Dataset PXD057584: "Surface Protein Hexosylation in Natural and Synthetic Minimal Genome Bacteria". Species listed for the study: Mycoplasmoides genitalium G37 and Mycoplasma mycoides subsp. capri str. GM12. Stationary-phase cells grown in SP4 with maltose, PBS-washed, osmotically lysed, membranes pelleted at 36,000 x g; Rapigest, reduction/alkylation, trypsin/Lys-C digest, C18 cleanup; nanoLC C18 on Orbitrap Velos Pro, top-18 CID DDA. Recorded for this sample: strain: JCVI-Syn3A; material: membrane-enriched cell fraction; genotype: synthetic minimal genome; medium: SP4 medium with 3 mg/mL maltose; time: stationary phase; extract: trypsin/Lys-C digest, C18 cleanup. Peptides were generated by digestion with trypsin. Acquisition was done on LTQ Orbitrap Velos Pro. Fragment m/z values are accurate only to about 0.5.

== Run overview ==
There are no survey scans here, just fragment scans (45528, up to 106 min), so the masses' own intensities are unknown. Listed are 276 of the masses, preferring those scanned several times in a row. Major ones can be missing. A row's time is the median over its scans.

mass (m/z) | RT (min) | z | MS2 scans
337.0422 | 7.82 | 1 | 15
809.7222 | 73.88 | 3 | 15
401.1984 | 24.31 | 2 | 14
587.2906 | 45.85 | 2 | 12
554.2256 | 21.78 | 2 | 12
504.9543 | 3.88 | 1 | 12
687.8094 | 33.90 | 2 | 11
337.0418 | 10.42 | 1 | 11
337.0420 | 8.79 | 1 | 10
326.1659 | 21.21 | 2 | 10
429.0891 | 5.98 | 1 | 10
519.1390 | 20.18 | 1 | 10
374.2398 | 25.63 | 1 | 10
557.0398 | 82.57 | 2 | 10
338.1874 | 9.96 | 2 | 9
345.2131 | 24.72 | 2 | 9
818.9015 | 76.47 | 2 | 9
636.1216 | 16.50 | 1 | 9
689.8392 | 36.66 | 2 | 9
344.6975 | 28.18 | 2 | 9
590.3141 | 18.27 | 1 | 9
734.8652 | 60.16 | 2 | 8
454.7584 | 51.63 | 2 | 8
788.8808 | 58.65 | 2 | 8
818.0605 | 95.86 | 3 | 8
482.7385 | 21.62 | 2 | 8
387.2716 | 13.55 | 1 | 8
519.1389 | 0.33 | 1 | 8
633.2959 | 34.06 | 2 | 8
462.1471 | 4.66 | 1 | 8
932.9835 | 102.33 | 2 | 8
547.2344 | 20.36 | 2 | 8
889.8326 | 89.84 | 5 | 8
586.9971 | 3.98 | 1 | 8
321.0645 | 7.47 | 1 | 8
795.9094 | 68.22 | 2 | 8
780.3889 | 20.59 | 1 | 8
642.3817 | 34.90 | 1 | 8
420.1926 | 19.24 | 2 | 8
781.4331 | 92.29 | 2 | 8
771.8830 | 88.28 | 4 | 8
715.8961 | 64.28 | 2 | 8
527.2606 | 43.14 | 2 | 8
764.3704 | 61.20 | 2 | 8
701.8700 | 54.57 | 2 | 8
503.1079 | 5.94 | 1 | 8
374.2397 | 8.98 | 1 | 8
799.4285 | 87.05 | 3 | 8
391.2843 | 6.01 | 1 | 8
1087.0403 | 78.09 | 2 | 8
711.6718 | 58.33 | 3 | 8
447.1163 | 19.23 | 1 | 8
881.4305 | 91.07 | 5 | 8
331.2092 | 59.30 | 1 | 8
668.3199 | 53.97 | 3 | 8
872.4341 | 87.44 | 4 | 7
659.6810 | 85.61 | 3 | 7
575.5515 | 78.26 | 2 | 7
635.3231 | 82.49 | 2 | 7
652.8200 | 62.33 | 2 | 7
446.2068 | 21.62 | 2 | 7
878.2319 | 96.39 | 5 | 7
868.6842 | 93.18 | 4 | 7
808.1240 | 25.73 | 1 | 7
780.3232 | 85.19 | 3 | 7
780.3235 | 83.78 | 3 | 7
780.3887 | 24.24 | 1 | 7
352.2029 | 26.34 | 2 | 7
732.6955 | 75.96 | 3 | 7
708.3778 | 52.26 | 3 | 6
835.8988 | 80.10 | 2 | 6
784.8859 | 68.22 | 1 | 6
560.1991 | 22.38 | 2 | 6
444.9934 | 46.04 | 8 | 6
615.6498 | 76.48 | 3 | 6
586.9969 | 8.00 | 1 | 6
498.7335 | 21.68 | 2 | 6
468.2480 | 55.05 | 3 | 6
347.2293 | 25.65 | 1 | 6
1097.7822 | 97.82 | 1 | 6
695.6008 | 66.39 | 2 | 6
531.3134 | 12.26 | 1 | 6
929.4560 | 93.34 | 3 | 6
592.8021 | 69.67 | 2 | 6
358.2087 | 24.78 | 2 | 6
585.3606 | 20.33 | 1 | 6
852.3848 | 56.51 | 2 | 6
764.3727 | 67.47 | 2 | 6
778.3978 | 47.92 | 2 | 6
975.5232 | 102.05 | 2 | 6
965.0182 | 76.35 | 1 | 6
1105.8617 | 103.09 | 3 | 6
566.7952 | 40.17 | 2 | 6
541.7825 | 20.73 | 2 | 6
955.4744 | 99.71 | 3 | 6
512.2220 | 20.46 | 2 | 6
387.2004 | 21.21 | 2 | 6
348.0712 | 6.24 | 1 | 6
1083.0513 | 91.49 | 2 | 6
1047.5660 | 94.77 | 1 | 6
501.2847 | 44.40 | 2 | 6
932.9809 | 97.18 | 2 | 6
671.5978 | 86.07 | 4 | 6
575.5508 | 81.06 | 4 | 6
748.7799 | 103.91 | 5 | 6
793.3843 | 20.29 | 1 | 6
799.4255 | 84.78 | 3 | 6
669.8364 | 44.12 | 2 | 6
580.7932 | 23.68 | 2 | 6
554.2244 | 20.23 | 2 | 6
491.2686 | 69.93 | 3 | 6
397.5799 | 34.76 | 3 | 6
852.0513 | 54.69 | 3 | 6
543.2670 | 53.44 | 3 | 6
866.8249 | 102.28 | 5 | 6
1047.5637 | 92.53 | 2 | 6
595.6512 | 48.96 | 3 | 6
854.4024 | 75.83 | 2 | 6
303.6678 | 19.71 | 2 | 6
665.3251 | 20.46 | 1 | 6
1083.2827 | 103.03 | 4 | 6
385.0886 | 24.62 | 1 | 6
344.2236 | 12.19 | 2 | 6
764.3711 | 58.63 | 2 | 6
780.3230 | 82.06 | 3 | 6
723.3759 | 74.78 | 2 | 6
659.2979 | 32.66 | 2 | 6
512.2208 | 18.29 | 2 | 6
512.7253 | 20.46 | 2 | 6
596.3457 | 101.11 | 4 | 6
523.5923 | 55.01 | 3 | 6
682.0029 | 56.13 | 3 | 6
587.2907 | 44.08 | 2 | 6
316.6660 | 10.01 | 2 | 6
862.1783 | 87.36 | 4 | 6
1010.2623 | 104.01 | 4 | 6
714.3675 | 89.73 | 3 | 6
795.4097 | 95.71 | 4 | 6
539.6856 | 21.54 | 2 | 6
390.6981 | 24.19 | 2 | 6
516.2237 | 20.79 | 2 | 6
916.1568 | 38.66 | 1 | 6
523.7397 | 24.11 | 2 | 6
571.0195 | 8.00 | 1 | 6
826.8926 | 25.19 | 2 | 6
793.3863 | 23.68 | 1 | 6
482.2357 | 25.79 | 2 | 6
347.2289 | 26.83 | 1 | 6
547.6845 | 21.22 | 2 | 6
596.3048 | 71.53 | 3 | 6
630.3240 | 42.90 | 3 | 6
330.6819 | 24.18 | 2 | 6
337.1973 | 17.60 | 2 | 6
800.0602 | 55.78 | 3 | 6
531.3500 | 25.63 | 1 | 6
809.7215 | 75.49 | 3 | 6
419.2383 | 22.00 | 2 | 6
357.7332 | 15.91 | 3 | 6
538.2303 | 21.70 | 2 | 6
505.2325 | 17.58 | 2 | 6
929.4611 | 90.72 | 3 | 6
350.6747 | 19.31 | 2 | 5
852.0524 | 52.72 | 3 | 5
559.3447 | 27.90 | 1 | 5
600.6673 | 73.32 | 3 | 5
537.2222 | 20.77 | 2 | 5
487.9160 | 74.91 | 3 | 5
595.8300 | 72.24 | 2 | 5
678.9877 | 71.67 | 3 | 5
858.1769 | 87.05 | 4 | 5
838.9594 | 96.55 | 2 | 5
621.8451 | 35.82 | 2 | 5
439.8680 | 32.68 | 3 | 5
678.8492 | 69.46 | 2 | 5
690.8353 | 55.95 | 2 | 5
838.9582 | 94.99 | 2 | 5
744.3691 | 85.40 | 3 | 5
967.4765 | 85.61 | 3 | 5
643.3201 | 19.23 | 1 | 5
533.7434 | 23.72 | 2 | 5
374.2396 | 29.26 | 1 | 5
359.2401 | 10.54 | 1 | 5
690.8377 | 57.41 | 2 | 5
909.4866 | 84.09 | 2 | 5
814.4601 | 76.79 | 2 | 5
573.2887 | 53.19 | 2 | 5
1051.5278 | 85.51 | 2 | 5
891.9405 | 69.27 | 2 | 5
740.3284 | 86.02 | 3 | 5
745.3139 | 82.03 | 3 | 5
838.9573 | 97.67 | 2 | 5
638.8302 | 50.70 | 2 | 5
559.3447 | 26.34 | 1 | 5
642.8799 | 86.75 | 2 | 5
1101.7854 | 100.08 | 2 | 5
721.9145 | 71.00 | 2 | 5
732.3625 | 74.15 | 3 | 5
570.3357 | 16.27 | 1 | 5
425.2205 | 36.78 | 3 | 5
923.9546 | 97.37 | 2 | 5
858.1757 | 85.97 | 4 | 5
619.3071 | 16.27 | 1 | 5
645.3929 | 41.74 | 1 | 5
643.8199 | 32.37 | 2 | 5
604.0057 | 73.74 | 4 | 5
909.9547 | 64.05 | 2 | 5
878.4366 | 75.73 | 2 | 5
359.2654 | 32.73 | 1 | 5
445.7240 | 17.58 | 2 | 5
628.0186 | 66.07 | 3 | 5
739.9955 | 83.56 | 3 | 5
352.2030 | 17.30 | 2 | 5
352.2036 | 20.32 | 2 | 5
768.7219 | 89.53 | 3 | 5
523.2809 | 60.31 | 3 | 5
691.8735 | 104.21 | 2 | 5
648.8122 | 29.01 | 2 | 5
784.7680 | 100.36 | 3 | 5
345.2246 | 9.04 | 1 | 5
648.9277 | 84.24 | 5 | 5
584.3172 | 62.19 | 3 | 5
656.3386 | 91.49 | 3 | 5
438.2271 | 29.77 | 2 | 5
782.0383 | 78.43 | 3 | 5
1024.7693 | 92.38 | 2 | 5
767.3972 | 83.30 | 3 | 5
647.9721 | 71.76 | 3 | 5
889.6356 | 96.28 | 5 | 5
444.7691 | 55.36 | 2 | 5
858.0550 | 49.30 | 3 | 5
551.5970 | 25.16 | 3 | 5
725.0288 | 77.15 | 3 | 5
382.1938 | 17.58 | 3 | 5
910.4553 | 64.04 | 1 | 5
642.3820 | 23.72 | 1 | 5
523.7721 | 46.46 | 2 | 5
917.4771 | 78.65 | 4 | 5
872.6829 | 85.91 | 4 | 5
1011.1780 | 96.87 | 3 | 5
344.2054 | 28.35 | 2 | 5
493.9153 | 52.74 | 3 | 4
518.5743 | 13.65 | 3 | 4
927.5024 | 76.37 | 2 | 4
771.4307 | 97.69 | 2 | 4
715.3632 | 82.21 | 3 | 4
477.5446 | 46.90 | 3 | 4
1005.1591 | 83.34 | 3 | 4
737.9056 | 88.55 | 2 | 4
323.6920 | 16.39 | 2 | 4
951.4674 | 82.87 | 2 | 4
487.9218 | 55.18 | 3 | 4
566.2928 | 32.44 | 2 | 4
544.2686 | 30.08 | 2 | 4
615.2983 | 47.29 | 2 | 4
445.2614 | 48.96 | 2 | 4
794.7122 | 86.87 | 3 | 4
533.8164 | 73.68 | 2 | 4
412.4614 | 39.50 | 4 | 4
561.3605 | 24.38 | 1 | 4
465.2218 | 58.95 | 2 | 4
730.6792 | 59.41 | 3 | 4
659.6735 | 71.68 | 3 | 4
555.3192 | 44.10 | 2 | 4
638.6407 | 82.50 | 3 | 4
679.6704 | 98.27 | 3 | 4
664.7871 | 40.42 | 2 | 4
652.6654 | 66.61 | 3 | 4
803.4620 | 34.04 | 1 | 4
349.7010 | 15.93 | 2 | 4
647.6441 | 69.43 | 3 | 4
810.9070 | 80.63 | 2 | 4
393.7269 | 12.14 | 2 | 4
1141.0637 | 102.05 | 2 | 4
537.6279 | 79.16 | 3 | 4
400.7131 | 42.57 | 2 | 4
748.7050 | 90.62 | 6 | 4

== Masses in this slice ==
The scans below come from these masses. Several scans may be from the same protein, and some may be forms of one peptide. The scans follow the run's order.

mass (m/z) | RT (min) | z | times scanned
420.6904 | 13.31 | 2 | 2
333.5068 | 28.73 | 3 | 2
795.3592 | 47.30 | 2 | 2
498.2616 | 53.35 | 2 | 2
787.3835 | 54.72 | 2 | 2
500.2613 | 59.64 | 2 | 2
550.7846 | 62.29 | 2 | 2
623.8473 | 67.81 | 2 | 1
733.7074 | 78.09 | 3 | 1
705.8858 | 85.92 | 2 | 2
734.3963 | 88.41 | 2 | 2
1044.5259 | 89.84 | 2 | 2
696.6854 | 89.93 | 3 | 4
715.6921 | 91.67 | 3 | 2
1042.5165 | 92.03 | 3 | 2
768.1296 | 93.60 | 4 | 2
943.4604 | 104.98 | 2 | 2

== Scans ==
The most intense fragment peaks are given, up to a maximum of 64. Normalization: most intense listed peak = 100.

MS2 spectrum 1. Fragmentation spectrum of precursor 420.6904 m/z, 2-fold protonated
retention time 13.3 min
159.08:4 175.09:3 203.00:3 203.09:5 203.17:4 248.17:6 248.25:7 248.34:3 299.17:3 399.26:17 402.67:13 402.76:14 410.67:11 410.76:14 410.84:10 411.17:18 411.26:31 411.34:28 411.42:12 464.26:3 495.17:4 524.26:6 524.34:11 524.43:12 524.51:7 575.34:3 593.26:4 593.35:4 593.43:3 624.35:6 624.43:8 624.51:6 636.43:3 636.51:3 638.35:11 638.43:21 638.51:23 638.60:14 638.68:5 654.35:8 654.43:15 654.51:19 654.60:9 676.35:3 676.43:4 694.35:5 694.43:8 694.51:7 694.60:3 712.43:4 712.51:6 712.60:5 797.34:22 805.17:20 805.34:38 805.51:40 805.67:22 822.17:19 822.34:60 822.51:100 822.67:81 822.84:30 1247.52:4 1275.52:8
Suggested sequence: DSNFETK
Probability: 0.75
Annotation:
* 411.26 = parent-H2O++
* 638.51 = y5
* 524.43 = y4
* 694.43 = b6
* 248.25 = y2
* 203.09 = b2
* 593.35 = b5
* 676.43 = b6-H2O
* 175.09 = a2
* 299.17 = b3-H2O
* 575.34 = b5-H2O
* 464.26 = b4

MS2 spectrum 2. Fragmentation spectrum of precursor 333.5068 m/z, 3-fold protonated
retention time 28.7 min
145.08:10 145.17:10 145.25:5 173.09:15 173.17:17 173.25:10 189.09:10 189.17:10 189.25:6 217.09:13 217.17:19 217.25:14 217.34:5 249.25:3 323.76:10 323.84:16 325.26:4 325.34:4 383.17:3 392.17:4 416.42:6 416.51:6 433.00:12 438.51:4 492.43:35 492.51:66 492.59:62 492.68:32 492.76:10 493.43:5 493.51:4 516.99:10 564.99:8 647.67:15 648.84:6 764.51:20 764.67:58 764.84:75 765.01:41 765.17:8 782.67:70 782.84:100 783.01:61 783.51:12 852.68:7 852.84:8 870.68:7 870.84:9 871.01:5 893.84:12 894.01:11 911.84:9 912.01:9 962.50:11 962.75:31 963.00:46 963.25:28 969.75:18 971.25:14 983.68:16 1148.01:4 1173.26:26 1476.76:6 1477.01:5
Suggested sequence: unknown

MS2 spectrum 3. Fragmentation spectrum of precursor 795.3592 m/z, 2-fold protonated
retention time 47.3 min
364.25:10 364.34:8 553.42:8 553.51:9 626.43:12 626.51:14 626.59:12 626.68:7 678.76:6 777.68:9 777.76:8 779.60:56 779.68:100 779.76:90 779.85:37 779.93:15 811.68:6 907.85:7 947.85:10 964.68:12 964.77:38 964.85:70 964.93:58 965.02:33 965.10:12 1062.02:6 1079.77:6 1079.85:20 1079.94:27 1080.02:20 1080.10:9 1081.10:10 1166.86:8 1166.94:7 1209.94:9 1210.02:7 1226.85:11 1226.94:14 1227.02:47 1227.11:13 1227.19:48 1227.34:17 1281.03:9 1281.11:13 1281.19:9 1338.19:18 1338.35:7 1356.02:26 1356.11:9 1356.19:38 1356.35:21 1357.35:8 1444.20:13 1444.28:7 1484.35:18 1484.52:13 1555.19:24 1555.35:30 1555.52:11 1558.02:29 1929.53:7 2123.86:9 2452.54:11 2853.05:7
Suggested sequence: AYEFDGKPEENYK
Probability: 0.90
Annotation:
* 779.68 = y6
* 964.85 = y8
* 1227.02 = y10
* 1079.94 = y9
* 1356.02 = y11
* 626.51 = b5
* 364.25 = b3
* 947.85 = y8-NH3
* 553.51 = y4
* 1209.94 = y10-NH3
* 1281.03 = b11
* 1166.86 = b10
* 907.85 = y7
* 678.76 = y11++
* 811.68 = b7

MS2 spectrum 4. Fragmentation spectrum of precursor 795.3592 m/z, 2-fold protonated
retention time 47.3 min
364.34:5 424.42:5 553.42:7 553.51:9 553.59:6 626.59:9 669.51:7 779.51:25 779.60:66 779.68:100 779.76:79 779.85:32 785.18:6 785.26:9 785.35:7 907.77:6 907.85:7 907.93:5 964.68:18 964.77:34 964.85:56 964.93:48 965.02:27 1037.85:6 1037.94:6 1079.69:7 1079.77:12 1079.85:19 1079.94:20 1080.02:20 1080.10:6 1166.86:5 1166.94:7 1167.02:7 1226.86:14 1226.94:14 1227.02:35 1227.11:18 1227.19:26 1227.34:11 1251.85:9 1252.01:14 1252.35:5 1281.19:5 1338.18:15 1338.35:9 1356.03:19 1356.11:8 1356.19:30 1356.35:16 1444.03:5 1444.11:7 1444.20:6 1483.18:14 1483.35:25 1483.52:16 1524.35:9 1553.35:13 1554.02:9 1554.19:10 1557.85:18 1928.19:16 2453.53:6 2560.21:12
Same precursor as scan 3 and at about the same time. The peaks in common include scan 3's b10, y4, y6, y7, y8, y9, y10 and y11.
Suggested sequence: AYEFDGKPEENYK
Probability: 0.90
Annotation:
* 779.68 = y6
* 964.85 = y8
* 1227.02 = y10
* 1079.94 = y9
* 1356.03 = y11
* 626.59 = b5
* 553.51 = y4
* 1166.94 = b10
* 907.85 = y7
* 669.51 = y11-H2O++
* 1037.85 = b9
* 1444.03 = b12
* 364.34 = b3
* 424.42 = y3

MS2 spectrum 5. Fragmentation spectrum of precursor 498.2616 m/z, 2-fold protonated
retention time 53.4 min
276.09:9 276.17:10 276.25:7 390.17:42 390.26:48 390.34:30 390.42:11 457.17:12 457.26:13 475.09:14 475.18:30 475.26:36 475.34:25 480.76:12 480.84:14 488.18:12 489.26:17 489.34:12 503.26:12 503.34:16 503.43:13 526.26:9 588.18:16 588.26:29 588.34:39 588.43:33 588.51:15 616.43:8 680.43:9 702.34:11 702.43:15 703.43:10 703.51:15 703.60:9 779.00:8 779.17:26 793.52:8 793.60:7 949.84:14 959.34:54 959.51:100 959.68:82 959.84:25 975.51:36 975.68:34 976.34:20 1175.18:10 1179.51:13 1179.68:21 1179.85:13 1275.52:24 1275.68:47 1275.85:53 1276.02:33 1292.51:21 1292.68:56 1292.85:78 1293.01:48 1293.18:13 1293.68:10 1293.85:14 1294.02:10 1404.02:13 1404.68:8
Suggested sequence: EYSLLNTR
Probability: 0.90
Annotation:
* 390.26 = y3
* 588.34 = b5-H2O
* 475.26 = b4-H2O
* 489.26 = parent-H2O++
* 503.34 = y4
* 703.51 = y6
* 702.43 = b6-H2O
* 276.17 = y2
* 616.43 = y5
* 793.60 = a7

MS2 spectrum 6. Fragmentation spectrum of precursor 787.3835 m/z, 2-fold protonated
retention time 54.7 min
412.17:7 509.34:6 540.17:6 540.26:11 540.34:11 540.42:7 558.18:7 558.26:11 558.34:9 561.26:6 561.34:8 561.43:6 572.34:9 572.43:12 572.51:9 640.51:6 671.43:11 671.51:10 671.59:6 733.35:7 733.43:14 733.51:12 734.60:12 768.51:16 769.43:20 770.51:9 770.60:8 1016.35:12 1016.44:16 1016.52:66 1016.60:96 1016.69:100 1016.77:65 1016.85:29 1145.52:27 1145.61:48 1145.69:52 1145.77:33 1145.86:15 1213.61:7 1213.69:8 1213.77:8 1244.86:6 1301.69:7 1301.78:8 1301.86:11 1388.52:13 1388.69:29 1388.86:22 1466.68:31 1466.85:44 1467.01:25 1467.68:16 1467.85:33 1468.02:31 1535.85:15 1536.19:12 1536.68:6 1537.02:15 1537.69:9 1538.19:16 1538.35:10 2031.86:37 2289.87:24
Suggested sequence: GQSGVEPQTETVWR
Probability: 0.90
Annotation:
* 1016.69 = y8
* 1145.69 = y9
* 1388.69 = y12
* 1301.86 = y11
* 540.26 = b6-H2O
* 558.26 = b6
* 1213.69 = b12
* 561.34 = y4
* 412.17 = b5-NH3
* 1244.86 = y10

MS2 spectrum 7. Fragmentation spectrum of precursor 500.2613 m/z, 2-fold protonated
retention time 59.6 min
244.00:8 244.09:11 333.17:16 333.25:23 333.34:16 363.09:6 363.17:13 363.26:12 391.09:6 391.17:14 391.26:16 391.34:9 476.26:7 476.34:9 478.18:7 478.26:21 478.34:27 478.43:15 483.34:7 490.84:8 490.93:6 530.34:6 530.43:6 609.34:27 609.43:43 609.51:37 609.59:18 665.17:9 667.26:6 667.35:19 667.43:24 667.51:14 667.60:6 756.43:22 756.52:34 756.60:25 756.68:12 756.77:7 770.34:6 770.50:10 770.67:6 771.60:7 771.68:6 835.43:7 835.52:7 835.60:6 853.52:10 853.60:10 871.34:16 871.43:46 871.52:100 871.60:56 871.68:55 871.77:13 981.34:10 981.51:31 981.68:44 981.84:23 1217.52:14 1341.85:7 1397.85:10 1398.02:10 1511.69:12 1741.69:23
Suggested sequence: GADFIYSVK
Probability: 0.85
Annotation:
* 871.52 = y7
* 609.43 = y5
* 756.52 = y6
* 478.34 = y4-H2O
* 667.43 = b6
* 333.25 = y3
* 391.26 = b4
* 363.17 = a4
* 244.09 = b3
* 853.52 = b8
* 476.34 = a5
* 835.52 = b8-H2O

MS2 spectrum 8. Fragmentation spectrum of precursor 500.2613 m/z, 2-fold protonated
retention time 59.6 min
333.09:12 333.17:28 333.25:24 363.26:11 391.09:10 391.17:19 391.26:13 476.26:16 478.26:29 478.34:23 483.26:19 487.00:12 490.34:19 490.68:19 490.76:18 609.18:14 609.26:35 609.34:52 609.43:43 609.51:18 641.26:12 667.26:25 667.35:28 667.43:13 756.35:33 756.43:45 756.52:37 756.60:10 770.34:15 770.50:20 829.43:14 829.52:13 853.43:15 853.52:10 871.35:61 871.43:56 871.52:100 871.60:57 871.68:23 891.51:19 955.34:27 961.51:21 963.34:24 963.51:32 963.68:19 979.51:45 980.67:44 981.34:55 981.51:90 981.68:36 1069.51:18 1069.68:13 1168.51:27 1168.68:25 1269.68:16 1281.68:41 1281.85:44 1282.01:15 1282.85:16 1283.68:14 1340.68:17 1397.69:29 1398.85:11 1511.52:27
The same precursor as scan 7 and at about the same time. The peaks in common include that scan's b4, b6, b8, y3, y5, y6 and y7.
Suggested sequence: GADFIYSVK
Probability: 0.85
Annotation:
* 871.52 = y7
* 609.34 = y5
* 756.43 = y6
* 478.26 = y4-H2O
* 667.35 = b6
* 333.17 = y3
* 391.17 = b4
* 853.43 = b8

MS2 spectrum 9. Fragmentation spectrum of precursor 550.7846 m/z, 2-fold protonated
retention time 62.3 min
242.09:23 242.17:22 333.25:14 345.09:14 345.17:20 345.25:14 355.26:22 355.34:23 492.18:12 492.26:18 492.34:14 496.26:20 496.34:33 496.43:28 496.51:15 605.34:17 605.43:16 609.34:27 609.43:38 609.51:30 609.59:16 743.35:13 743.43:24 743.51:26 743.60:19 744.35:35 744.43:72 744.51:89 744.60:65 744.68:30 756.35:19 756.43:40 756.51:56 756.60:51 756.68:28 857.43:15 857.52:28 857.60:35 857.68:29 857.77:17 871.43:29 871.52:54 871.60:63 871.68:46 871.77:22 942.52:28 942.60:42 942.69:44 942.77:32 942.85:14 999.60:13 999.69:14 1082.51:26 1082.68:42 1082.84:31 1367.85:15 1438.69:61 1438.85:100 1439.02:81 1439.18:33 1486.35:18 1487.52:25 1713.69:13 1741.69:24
Compared with scan 7, the neutral mass is about 101.05 Da heavier. Recurring here: that scan's y3, y5, y6 and y7. Moved by the same mass: scan 7's b3 to 345.17 (b4 here), b4 to 492.26 (b5 here).
Suggested sequence: TGADFIYSVK
Probability: 0.90
Annotation:
* 871.60 = y7
* 756.51 = y6
* 942.69 = y8
* 609.43 = y5
* 496.34 = y4
* 345.17 = b4
* 492.26 = b5
* 605.34 = b6
* 333.25 = y3
* 999.69 = y9

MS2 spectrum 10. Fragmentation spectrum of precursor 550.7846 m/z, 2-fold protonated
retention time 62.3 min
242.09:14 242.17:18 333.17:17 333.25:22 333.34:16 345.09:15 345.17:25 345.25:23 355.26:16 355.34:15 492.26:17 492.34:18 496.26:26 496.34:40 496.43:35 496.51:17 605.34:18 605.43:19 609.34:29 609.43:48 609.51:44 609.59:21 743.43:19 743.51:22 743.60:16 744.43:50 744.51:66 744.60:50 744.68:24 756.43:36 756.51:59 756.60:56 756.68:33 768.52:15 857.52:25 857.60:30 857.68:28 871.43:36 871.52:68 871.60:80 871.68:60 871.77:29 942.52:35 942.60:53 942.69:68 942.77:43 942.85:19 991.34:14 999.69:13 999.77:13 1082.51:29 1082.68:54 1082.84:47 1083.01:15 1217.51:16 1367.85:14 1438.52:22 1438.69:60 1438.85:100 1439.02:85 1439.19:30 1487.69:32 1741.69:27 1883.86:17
Same precursor as scan 9 and at about the same time. The peaks in common include scan 9's b6, y3, y4, y5, y6, y7, y8 and y9.
Suggested sequence: TGADFIYSVK
Probability: 0.90
Annotation:
* 871.60 = y7
* 942.69 = y8
* 756.51 = y6
* 609.43 = y5
* 496.34 = y4
* 345.17 = b4
* 333.25 = y3
* 605.43 = b6
* 492.34 = b5
* 768.52 = b7
* 999.77 = y9

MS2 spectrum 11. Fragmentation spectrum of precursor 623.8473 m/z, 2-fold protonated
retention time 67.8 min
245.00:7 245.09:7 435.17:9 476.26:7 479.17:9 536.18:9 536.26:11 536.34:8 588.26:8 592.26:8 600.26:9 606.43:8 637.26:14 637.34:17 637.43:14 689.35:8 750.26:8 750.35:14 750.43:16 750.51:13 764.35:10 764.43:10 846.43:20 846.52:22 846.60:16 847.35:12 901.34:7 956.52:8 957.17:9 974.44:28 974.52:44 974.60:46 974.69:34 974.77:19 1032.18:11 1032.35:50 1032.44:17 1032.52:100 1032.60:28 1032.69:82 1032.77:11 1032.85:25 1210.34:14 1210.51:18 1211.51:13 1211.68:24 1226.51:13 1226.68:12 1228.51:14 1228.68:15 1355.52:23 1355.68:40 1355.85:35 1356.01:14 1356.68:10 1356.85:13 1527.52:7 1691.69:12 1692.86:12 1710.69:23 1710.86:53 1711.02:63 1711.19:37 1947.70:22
Suggested sequence: not identified

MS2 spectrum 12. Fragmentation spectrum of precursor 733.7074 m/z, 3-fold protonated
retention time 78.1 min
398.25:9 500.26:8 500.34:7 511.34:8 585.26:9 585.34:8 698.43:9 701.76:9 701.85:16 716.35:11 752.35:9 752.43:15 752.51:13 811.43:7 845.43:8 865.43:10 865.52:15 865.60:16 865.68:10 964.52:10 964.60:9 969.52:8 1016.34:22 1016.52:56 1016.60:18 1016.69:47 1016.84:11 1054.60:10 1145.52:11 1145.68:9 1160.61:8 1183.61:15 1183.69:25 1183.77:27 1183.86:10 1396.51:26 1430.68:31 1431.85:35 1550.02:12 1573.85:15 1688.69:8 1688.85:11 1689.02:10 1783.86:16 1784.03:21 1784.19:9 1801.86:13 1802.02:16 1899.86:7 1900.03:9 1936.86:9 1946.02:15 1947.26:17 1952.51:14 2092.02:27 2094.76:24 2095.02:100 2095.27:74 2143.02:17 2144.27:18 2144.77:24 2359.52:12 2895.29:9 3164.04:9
Relative to scan 6, this peptide measures about 625.35 Da heavier. Shared peaks include scan 6's y8 and y9. Shifted by that mass: scan 6's b6 to 1183.77 (b13 here).
Suggested sequence: GAVAVLDGQSGVEPQTETVWR
Probability: 0.75
Annotation:
* 1016.52 = y8
* 1183.77 = b13
* 1784.03 = y16-H2O
* 1802.02 = y16
* 1573.85 = y14
* 1688.85 = y15
* 1145.52 = y9
* 1054.60 = b12
* 398.25 = b5
* 511.34 = b6
* 811.43 = b9

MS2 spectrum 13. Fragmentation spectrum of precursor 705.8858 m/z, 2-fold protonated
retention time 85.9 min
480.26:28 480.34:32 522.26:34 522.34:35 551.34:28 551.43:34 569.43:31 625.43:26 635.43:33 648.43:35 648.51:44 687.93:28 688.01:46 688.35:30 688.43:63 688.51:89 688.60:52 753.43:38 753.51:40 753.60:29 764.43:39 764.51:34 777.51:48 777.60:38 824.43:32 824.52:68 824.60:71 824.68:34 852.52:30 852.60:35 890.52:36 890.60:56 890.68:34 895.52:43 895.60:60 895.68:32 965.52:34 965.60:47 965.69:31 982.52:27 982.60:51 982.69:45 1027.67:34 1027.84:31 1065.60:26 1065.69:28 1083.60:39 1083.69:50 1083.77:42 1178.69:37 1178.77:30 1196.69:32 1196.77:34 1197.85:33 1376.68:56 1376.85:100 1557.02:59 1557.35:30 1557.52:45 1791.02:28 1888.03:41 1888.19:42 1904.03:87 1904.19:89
Suggested sequence: ITITSAATTAFWK
Probability: 0.90
Annotation:
* 824.60 = y7
* 895.60 = y8
* 982.60 = y9
* 1083.69 = y10
* 753.51 = y6
* 551.43 = y4
* 1196.77 = y11
* 1197.85 = y11 iso1
* 480.34 = y3
* 569.43 = b6-H2O
* 1178.77 = y11-H2O
* 1065.69 = y10-H2O

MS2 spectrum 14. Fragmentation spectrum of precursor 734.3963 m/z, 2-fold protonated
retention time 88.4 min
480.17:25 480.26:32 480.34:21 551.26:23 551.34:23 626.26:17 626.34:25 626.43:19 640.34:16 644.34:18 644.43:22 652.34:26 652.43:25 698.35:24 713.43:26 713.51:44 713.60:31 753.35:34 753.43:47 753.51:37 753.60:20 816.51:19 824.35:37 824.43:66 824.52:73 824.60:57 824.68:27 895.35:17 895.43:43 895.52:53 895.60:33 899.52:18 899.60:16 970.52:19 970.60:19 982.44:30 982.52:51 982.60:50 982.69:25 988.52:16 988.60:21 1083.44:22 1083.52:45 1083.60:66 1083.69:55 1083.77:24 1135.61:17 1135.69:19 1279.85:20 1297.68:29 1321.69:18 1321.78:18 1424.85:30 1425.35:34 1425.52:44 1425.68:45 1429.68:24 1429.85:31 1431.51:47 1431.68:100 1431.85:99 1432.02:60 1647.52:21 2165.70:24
Against scan 13, this peptide measures about 57.02 Da heavier. Shared peaks include that scan's y3, y4, y6, y7, y8, y9 and y10.
Suggested sequence: GITITSAATTAFWK
Probability: 0.99
Annotation:
* 824.52 = y7
* 1083.60 = y10
* 895.52 = y8
* 982.52 = y9
* 753.43 = y6
* 480.26 = y3
* 1297.68 = y12
* 652.34 = y5
* 626.34 = b7-H2O
* 551.26 = y4
* 644.43 = b7
* 988.60 = b11
* 1279.85 = y12-H2O
* 970.52 = b11-H2O
* 816.51 = b9
* 1135.69 = b12
* 1321.69 = b13
* 899.52 = b10-H2O
* 640.34 = y12-H2O++

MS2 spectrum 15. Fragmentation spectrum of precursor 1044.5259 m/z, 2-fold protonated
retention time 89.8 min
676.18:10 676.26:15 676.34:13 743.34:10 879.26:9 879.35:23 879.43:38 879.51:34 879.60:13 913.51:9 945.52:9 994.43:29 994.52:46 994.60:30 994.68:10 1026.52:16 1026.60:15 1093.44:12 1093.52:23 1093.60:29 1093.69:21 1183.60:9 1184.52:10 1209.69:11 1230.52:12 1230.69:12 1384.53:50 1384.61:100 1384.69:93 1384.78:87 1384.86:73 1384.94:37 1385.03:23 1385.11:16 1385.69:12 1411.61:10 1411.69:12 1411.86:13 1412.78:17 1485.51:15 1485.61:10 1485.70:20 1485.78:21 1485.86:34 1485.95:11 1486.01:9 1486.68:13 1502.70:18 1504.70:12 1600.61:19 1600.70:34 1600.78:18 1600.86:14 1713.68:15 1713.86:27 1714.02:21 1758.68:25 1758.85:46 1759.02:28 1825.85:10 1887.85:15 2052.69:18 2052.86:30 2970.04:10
Suggested sequence: FNIIDTPGHVDFTVEVER
Probability: 0.99
Annotation:
* 1384.61 = y12
* 994.52 = y8
* 879.43 = y7
* 1485.86 = y13
* 1600.70 = y14
* 1093.60 = y9
* 1713.86 = y15
* 676.26 = a6
* 1230.52 = y10
* 1209.69 = b11
* 743.34 = y13++

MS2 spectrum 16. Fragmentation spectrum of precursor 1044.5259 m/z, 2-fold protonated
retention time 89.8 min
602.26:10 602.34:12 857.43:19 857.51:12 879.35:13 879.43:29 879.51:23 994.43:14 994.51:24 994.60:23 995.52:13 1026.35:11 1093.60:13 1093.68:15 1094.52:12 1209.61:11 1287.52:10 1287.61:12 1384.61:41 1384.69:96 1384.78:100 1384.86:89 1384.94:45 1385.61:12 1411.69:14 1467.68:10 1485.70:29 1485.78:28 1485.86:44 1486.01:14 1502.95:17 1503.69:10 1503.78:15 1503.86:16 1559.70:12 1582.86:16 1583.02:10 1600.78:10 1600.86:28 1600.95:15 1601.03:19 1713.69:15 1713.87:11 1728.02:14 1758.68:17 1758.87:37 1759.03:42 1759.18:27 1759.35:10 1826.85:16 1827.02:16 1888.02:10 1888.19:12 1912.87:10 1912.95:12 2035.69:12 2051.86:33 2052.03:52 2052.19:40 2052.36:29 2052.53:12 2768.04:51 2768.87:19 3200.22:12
Same precursor as scan 15 and at about the same time. Shared peaks include that scan's b11, y7, y8, y9, y12, y13, y14 and y15.
Suggested sequence: FNIIDTPGHVDFTVEVER
Probability: 0.99
Annotation:
* 1384.78 = y12
* 1485.86 = y13
* 879.43 = y7
* 1600.86 = y14
* 994.51 = y8
* 857.43 = y15++
* 1826.85 = y16
* 1582.86 = y14-H2O
* 1713.69 = y15
* 1093.68 = y9
* 1287.61 = y11
* 1209.61 = b11
* 1467.68 = y13-H2O

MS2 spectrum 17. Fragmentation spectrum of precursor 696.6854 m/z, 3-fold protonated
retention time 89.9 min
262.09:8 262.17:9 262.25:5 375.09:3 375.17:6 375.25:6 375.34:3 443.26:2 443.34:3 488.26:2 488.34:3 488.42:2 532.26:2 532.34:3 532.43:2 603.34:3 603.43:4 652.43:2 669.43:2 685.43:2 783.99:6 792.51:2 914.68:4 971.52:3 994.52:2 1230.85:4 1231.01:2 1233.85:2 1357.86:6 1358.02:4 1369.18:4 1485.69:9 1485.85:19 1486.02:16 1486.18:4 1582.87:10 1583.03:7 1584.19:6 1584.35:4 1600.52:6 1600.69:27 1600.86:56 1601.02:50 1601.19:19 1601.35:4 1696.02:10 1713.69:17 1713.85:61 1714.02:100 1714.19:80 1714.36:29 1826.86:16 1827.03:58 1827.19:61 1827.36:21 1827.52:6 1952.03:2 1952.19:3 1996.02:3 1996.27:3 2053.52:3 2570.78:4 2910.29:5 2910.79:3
Same neutral mass as scan 15, in a different charge state and at about the same time. Recurring here: that scan's y8, y10, y13, y14 and y15.
Suggested sequence: FNIIDTPGHVDFTVEVER
Probability: 0.90
Annotation:
* 1714.02 = y15
* 1827.19 = y16
* 1600.86 = y14
* 1485.85 = y13
* 1582.87 = y14-H2O
* 1696.02 = y15-H2O
* 262.17 = b2
* 375.17 = b3
* 603.43 = b5
* 1230.85 = y10
* 488.34 = b4
* 532.34 = y4
* 994.52 = y8

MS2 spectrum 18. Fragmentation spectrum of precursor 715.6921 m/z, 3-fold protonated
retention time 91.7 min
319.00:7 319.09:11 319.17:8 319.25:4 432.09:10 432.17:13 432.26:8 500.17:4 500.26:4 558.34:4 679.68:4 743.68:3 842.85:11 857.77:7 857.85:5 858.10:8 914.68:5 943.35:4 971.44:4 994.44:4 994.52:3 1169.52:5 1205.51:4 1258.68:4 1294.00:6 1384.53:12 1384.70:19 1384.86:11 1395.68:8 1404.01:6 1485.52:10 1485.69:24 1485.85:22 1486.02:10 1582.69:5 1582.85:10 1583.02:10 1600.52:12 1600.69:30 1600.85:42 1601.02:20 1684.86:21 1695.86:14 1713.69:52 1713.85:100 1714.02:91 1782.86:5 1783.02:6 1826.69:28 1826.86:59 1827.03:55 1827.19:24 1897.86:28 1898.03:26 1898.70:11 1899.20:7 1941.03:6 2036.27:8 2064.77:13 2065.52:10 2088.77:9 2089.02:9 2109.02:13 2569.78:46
Suggested sequence: not identified

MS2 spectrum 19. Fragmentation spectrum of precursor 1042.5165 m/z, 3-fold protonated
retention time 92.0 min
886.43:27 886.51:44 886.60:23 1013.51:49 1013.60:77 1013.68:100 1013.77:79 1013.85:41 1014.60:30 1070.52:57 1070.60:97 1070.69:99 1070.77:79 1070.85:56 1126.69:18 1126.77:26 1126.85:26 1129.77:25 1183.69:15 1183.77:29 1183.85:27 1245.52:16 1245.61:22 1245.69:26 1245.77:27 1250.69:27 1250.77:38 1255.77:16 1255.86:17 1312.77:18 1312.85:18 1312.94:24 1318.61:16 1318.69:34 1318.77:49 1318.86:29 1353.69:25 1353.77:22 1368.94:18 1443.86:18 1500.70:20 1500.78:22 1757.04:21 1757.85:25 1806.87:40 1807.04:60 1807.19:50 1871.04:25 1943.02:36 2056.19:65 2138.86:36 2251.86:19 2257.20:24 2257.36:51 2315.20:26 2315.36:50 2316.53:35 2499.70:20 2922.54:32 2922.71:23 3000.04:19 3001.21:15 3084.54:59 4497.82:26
Suggested sequence: no confident match

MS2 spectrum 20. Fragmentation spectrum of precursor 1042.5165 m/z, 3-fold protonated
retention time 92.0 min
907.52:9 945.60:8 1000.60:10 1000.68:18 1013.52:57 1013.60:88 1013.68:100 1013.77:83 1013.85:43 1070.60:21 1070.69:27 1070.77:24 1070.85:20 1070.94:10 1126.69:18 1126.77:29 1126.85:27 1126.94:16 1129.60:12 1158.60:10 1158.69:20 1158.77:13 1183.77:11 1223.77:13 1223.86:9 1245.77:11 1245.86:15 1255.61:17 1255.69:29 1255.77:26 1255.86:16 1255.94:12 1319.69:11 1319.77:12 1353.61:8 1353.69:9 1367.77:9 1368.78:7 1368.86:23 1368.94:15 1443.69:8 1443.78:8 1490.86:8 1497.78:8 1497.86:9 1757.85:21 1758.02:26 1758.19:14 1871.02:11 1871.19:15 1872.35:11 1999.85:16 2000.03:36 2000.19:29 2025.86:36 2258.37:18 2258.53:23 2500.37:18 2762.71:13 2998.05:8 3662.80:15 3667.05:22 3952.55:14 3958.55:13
Suggested sequence: [Carbamidomethyl]-AYEFDGKPEENYKEIEIPTNLLEQAK
Probability: 0.30
Annotation:
* 1013.68 = y9
* 2000.03 = b16
* 1126.77 = y10
* 1255.69 = y11
* 1758.02 = b14
* 1368.86 = y12
* 2258.37 = y19
* 1000.68 = b16++
* 1871.19 = b15
* 1223.77 = b10
* 1129.60 = y19++
* 1319.77 = b11-H2O
* 1872.35 = b15 iso1
* 1497.86 = y13
* 945.60 = y24+++
* 1353.61 = y23++

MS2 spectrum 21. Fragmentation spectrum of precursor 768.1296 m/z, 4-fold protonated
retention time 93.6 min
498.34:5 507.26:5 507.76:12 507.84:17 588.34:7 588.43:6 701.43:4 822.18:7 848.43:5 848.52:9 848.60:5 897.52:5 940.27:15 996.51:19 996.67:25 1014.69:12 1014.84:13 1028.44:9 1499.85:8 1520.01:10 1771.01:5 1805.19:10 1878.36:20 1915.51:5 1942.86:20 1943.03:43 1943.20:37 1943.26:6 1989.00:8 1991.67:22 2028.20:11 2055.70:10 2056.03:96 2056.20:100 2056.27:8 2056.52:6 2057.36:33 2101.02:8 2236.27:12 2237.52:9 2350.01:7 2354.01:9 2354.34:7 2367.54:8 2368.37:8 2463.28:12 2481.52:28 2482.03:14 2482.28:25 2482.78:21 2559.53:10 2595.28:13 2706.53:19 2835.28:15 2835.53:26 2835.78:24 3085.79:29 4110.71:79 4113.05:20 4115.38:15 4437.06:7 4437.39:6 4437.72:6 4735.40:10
Against scan 3, this peptide measures about 1479.79 Da heavier. Moved by the same mass: scan 3's y9 to 2559.53 (y22 here), y10 to 2706.53 (y23 here), y11 to 2835.53 (y24 here).
Suggested sequence: AYEFDGKPEENYKEIEIPTN[Deamidated]LLEQAK
Probability: 0.85
Annotation:
* 2056.20 = b17
* 1943.03 = b16
* 2835.53 = y24
* 996.67 = y9-H2O
* 2706.53 = y23
* 507.84 = y9++
* 940.27 = y24-H2O+++ or y24-NH3+++
* 2482.03 = b21
* 1014.84 = y9
* 2595.28 = b22
* 2236.27 = b19-H2O
* 2559.53 = y22
* 1028.44 = b17++
* 1499.85 = y25++
* 588.34 = y5
* 897.52 = y23-NH3+++
* 701.43 = y6

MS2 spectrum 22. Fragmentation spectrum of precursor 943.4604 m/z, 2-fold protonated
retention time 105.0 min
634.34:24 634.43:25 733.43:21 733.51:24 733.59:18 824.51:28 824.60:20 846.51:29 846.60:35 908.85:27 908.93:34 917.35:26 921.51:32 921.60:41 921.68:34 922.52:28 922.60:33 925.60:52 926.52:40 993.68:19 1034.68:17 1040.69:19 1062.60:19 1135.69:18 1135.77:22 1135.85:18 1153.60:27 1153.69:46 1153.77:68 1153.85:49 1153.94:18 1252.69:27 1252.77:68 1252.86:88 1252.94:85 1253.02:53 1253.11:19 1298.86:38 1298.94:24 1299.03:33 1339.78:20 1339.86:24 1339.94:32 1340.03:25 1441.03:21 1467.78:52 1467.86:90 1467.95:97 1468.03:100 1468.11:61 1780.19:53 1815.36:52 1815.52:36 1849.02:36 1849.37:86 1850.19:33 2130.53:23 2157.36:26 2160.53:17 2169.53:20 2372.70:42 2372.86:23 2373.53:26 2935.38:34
Suggested sequence: [Gln->pyro-Glu]-QGAITQEISEIVSGANAQS
Probability: 0.90
Annotation:
* 1468.03 = b15
* 1252.86 = b12
* 1153.77 = b11
* 846.60 = y9
* 1339.94 = b13
* 824.51 = b8
* 634.43 = y7
* 733.51 = y8
* 1135.77 = b11-H2O
* 1062.60 = y11
* 1040.69 = b10

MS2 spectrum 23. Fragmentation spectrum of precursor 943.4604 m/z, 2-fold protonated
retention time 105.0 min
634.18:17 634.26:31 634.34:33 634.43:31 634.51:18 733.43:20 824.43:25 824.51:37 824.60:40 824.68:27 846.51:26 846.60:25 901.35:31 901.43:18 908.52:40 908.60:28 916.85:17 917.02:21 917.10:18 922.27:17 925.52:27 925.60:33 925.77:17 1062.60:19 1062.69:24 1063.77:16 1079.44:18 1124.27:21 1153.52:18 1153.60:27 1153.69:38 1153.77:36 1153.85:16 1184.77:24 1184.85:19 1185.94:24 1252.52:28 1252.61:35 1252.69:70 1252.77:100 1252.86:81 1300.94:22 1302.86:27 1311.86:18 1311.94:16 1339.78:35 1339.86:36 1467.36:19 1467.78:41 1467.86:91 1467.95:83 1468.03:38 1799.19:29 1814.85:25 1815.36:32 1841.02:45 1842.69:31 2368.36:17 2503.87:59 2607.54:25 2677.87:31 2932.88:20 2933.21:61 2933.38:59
Same precursor as scan 22 and at about the same time. The peaks in common include that scan's b11, b12, b13, b15, y7, y8, y9 and y11.
Suggested sequence: [Gln->pyro-Glu]-QGAITQEISEIVSGANAQS
Probability: 0.90
Annotation:
* 1252.77 = b12
* 1467.86 = b15
* 824.60 = b8
* 1153.69 = b11
* 1339.86 = b13
* 634.34 = y7
* 846.51 = y9
* 1062.69 = y11
* 733.43 = y8
* 1311.86 = a13
* 1063.77 = y11 iso1

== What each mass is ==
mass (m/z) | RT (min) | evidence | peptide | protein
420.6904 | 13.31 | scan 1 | DSNFETK (uncertain) | atpG, if the peptide is right
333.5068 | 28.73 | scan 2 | no label | -
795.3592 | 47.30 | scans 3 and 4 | AYEFDGKPEENYK | fusA
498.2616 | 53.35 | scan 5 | EYSLLNTR | fusA
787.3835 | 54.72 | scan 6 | GQSGVEPQTETVWR | fusA
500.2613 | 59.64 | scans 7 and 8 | GADFIYSVK | fusA
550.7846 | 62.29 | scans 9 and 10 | TGADFIYSVK | fusA
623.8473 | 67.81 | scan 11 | no label | -
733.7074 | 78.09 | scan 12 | GAVAVLDGQSGVEPQTETVWR (uncertain) | fusA, if the peptide is right
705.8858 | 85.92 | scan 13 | ITITSAATTAFWK | fusA
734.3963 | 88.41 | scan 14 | GITITSAATTAFWK | fusA
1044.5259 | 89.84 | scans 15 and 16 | FNIIDTPGHVDFTVEVER | fusA
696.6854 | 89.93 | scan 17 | FNIIDTPGHVDFTVEVER | fusA
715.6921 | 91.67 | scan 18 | no label | -
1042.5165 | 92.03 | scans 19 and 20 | [Carbamidomethyl]-AYEFDGKPEENYKEIEIPTNLLEQAK (only a guess) | fusA, if the peptide is right
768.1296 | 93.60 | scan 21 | AYEFDGKPEENYKEIEIPTN[Deamidated]LLEQAK | fusA
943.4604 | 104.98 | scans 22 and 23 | [Gln->pyro-Glu]-QGAITQEISEIVSGANAQS | atpG

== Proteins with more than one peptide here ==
- Scans 3, 4, 5, 6, 7, 8, 9, 10, 13, 14, 15, 16, 17 and 21: 9 peptides of Elongation factor G (fusA, Q6MU82, Mycoplasma mycoides). These scans cover residues 4-11, 60-73, 77-94, 108-121, 140-149 and 183-208 of its 689 residues. Scans 12 and 20 may belong here too.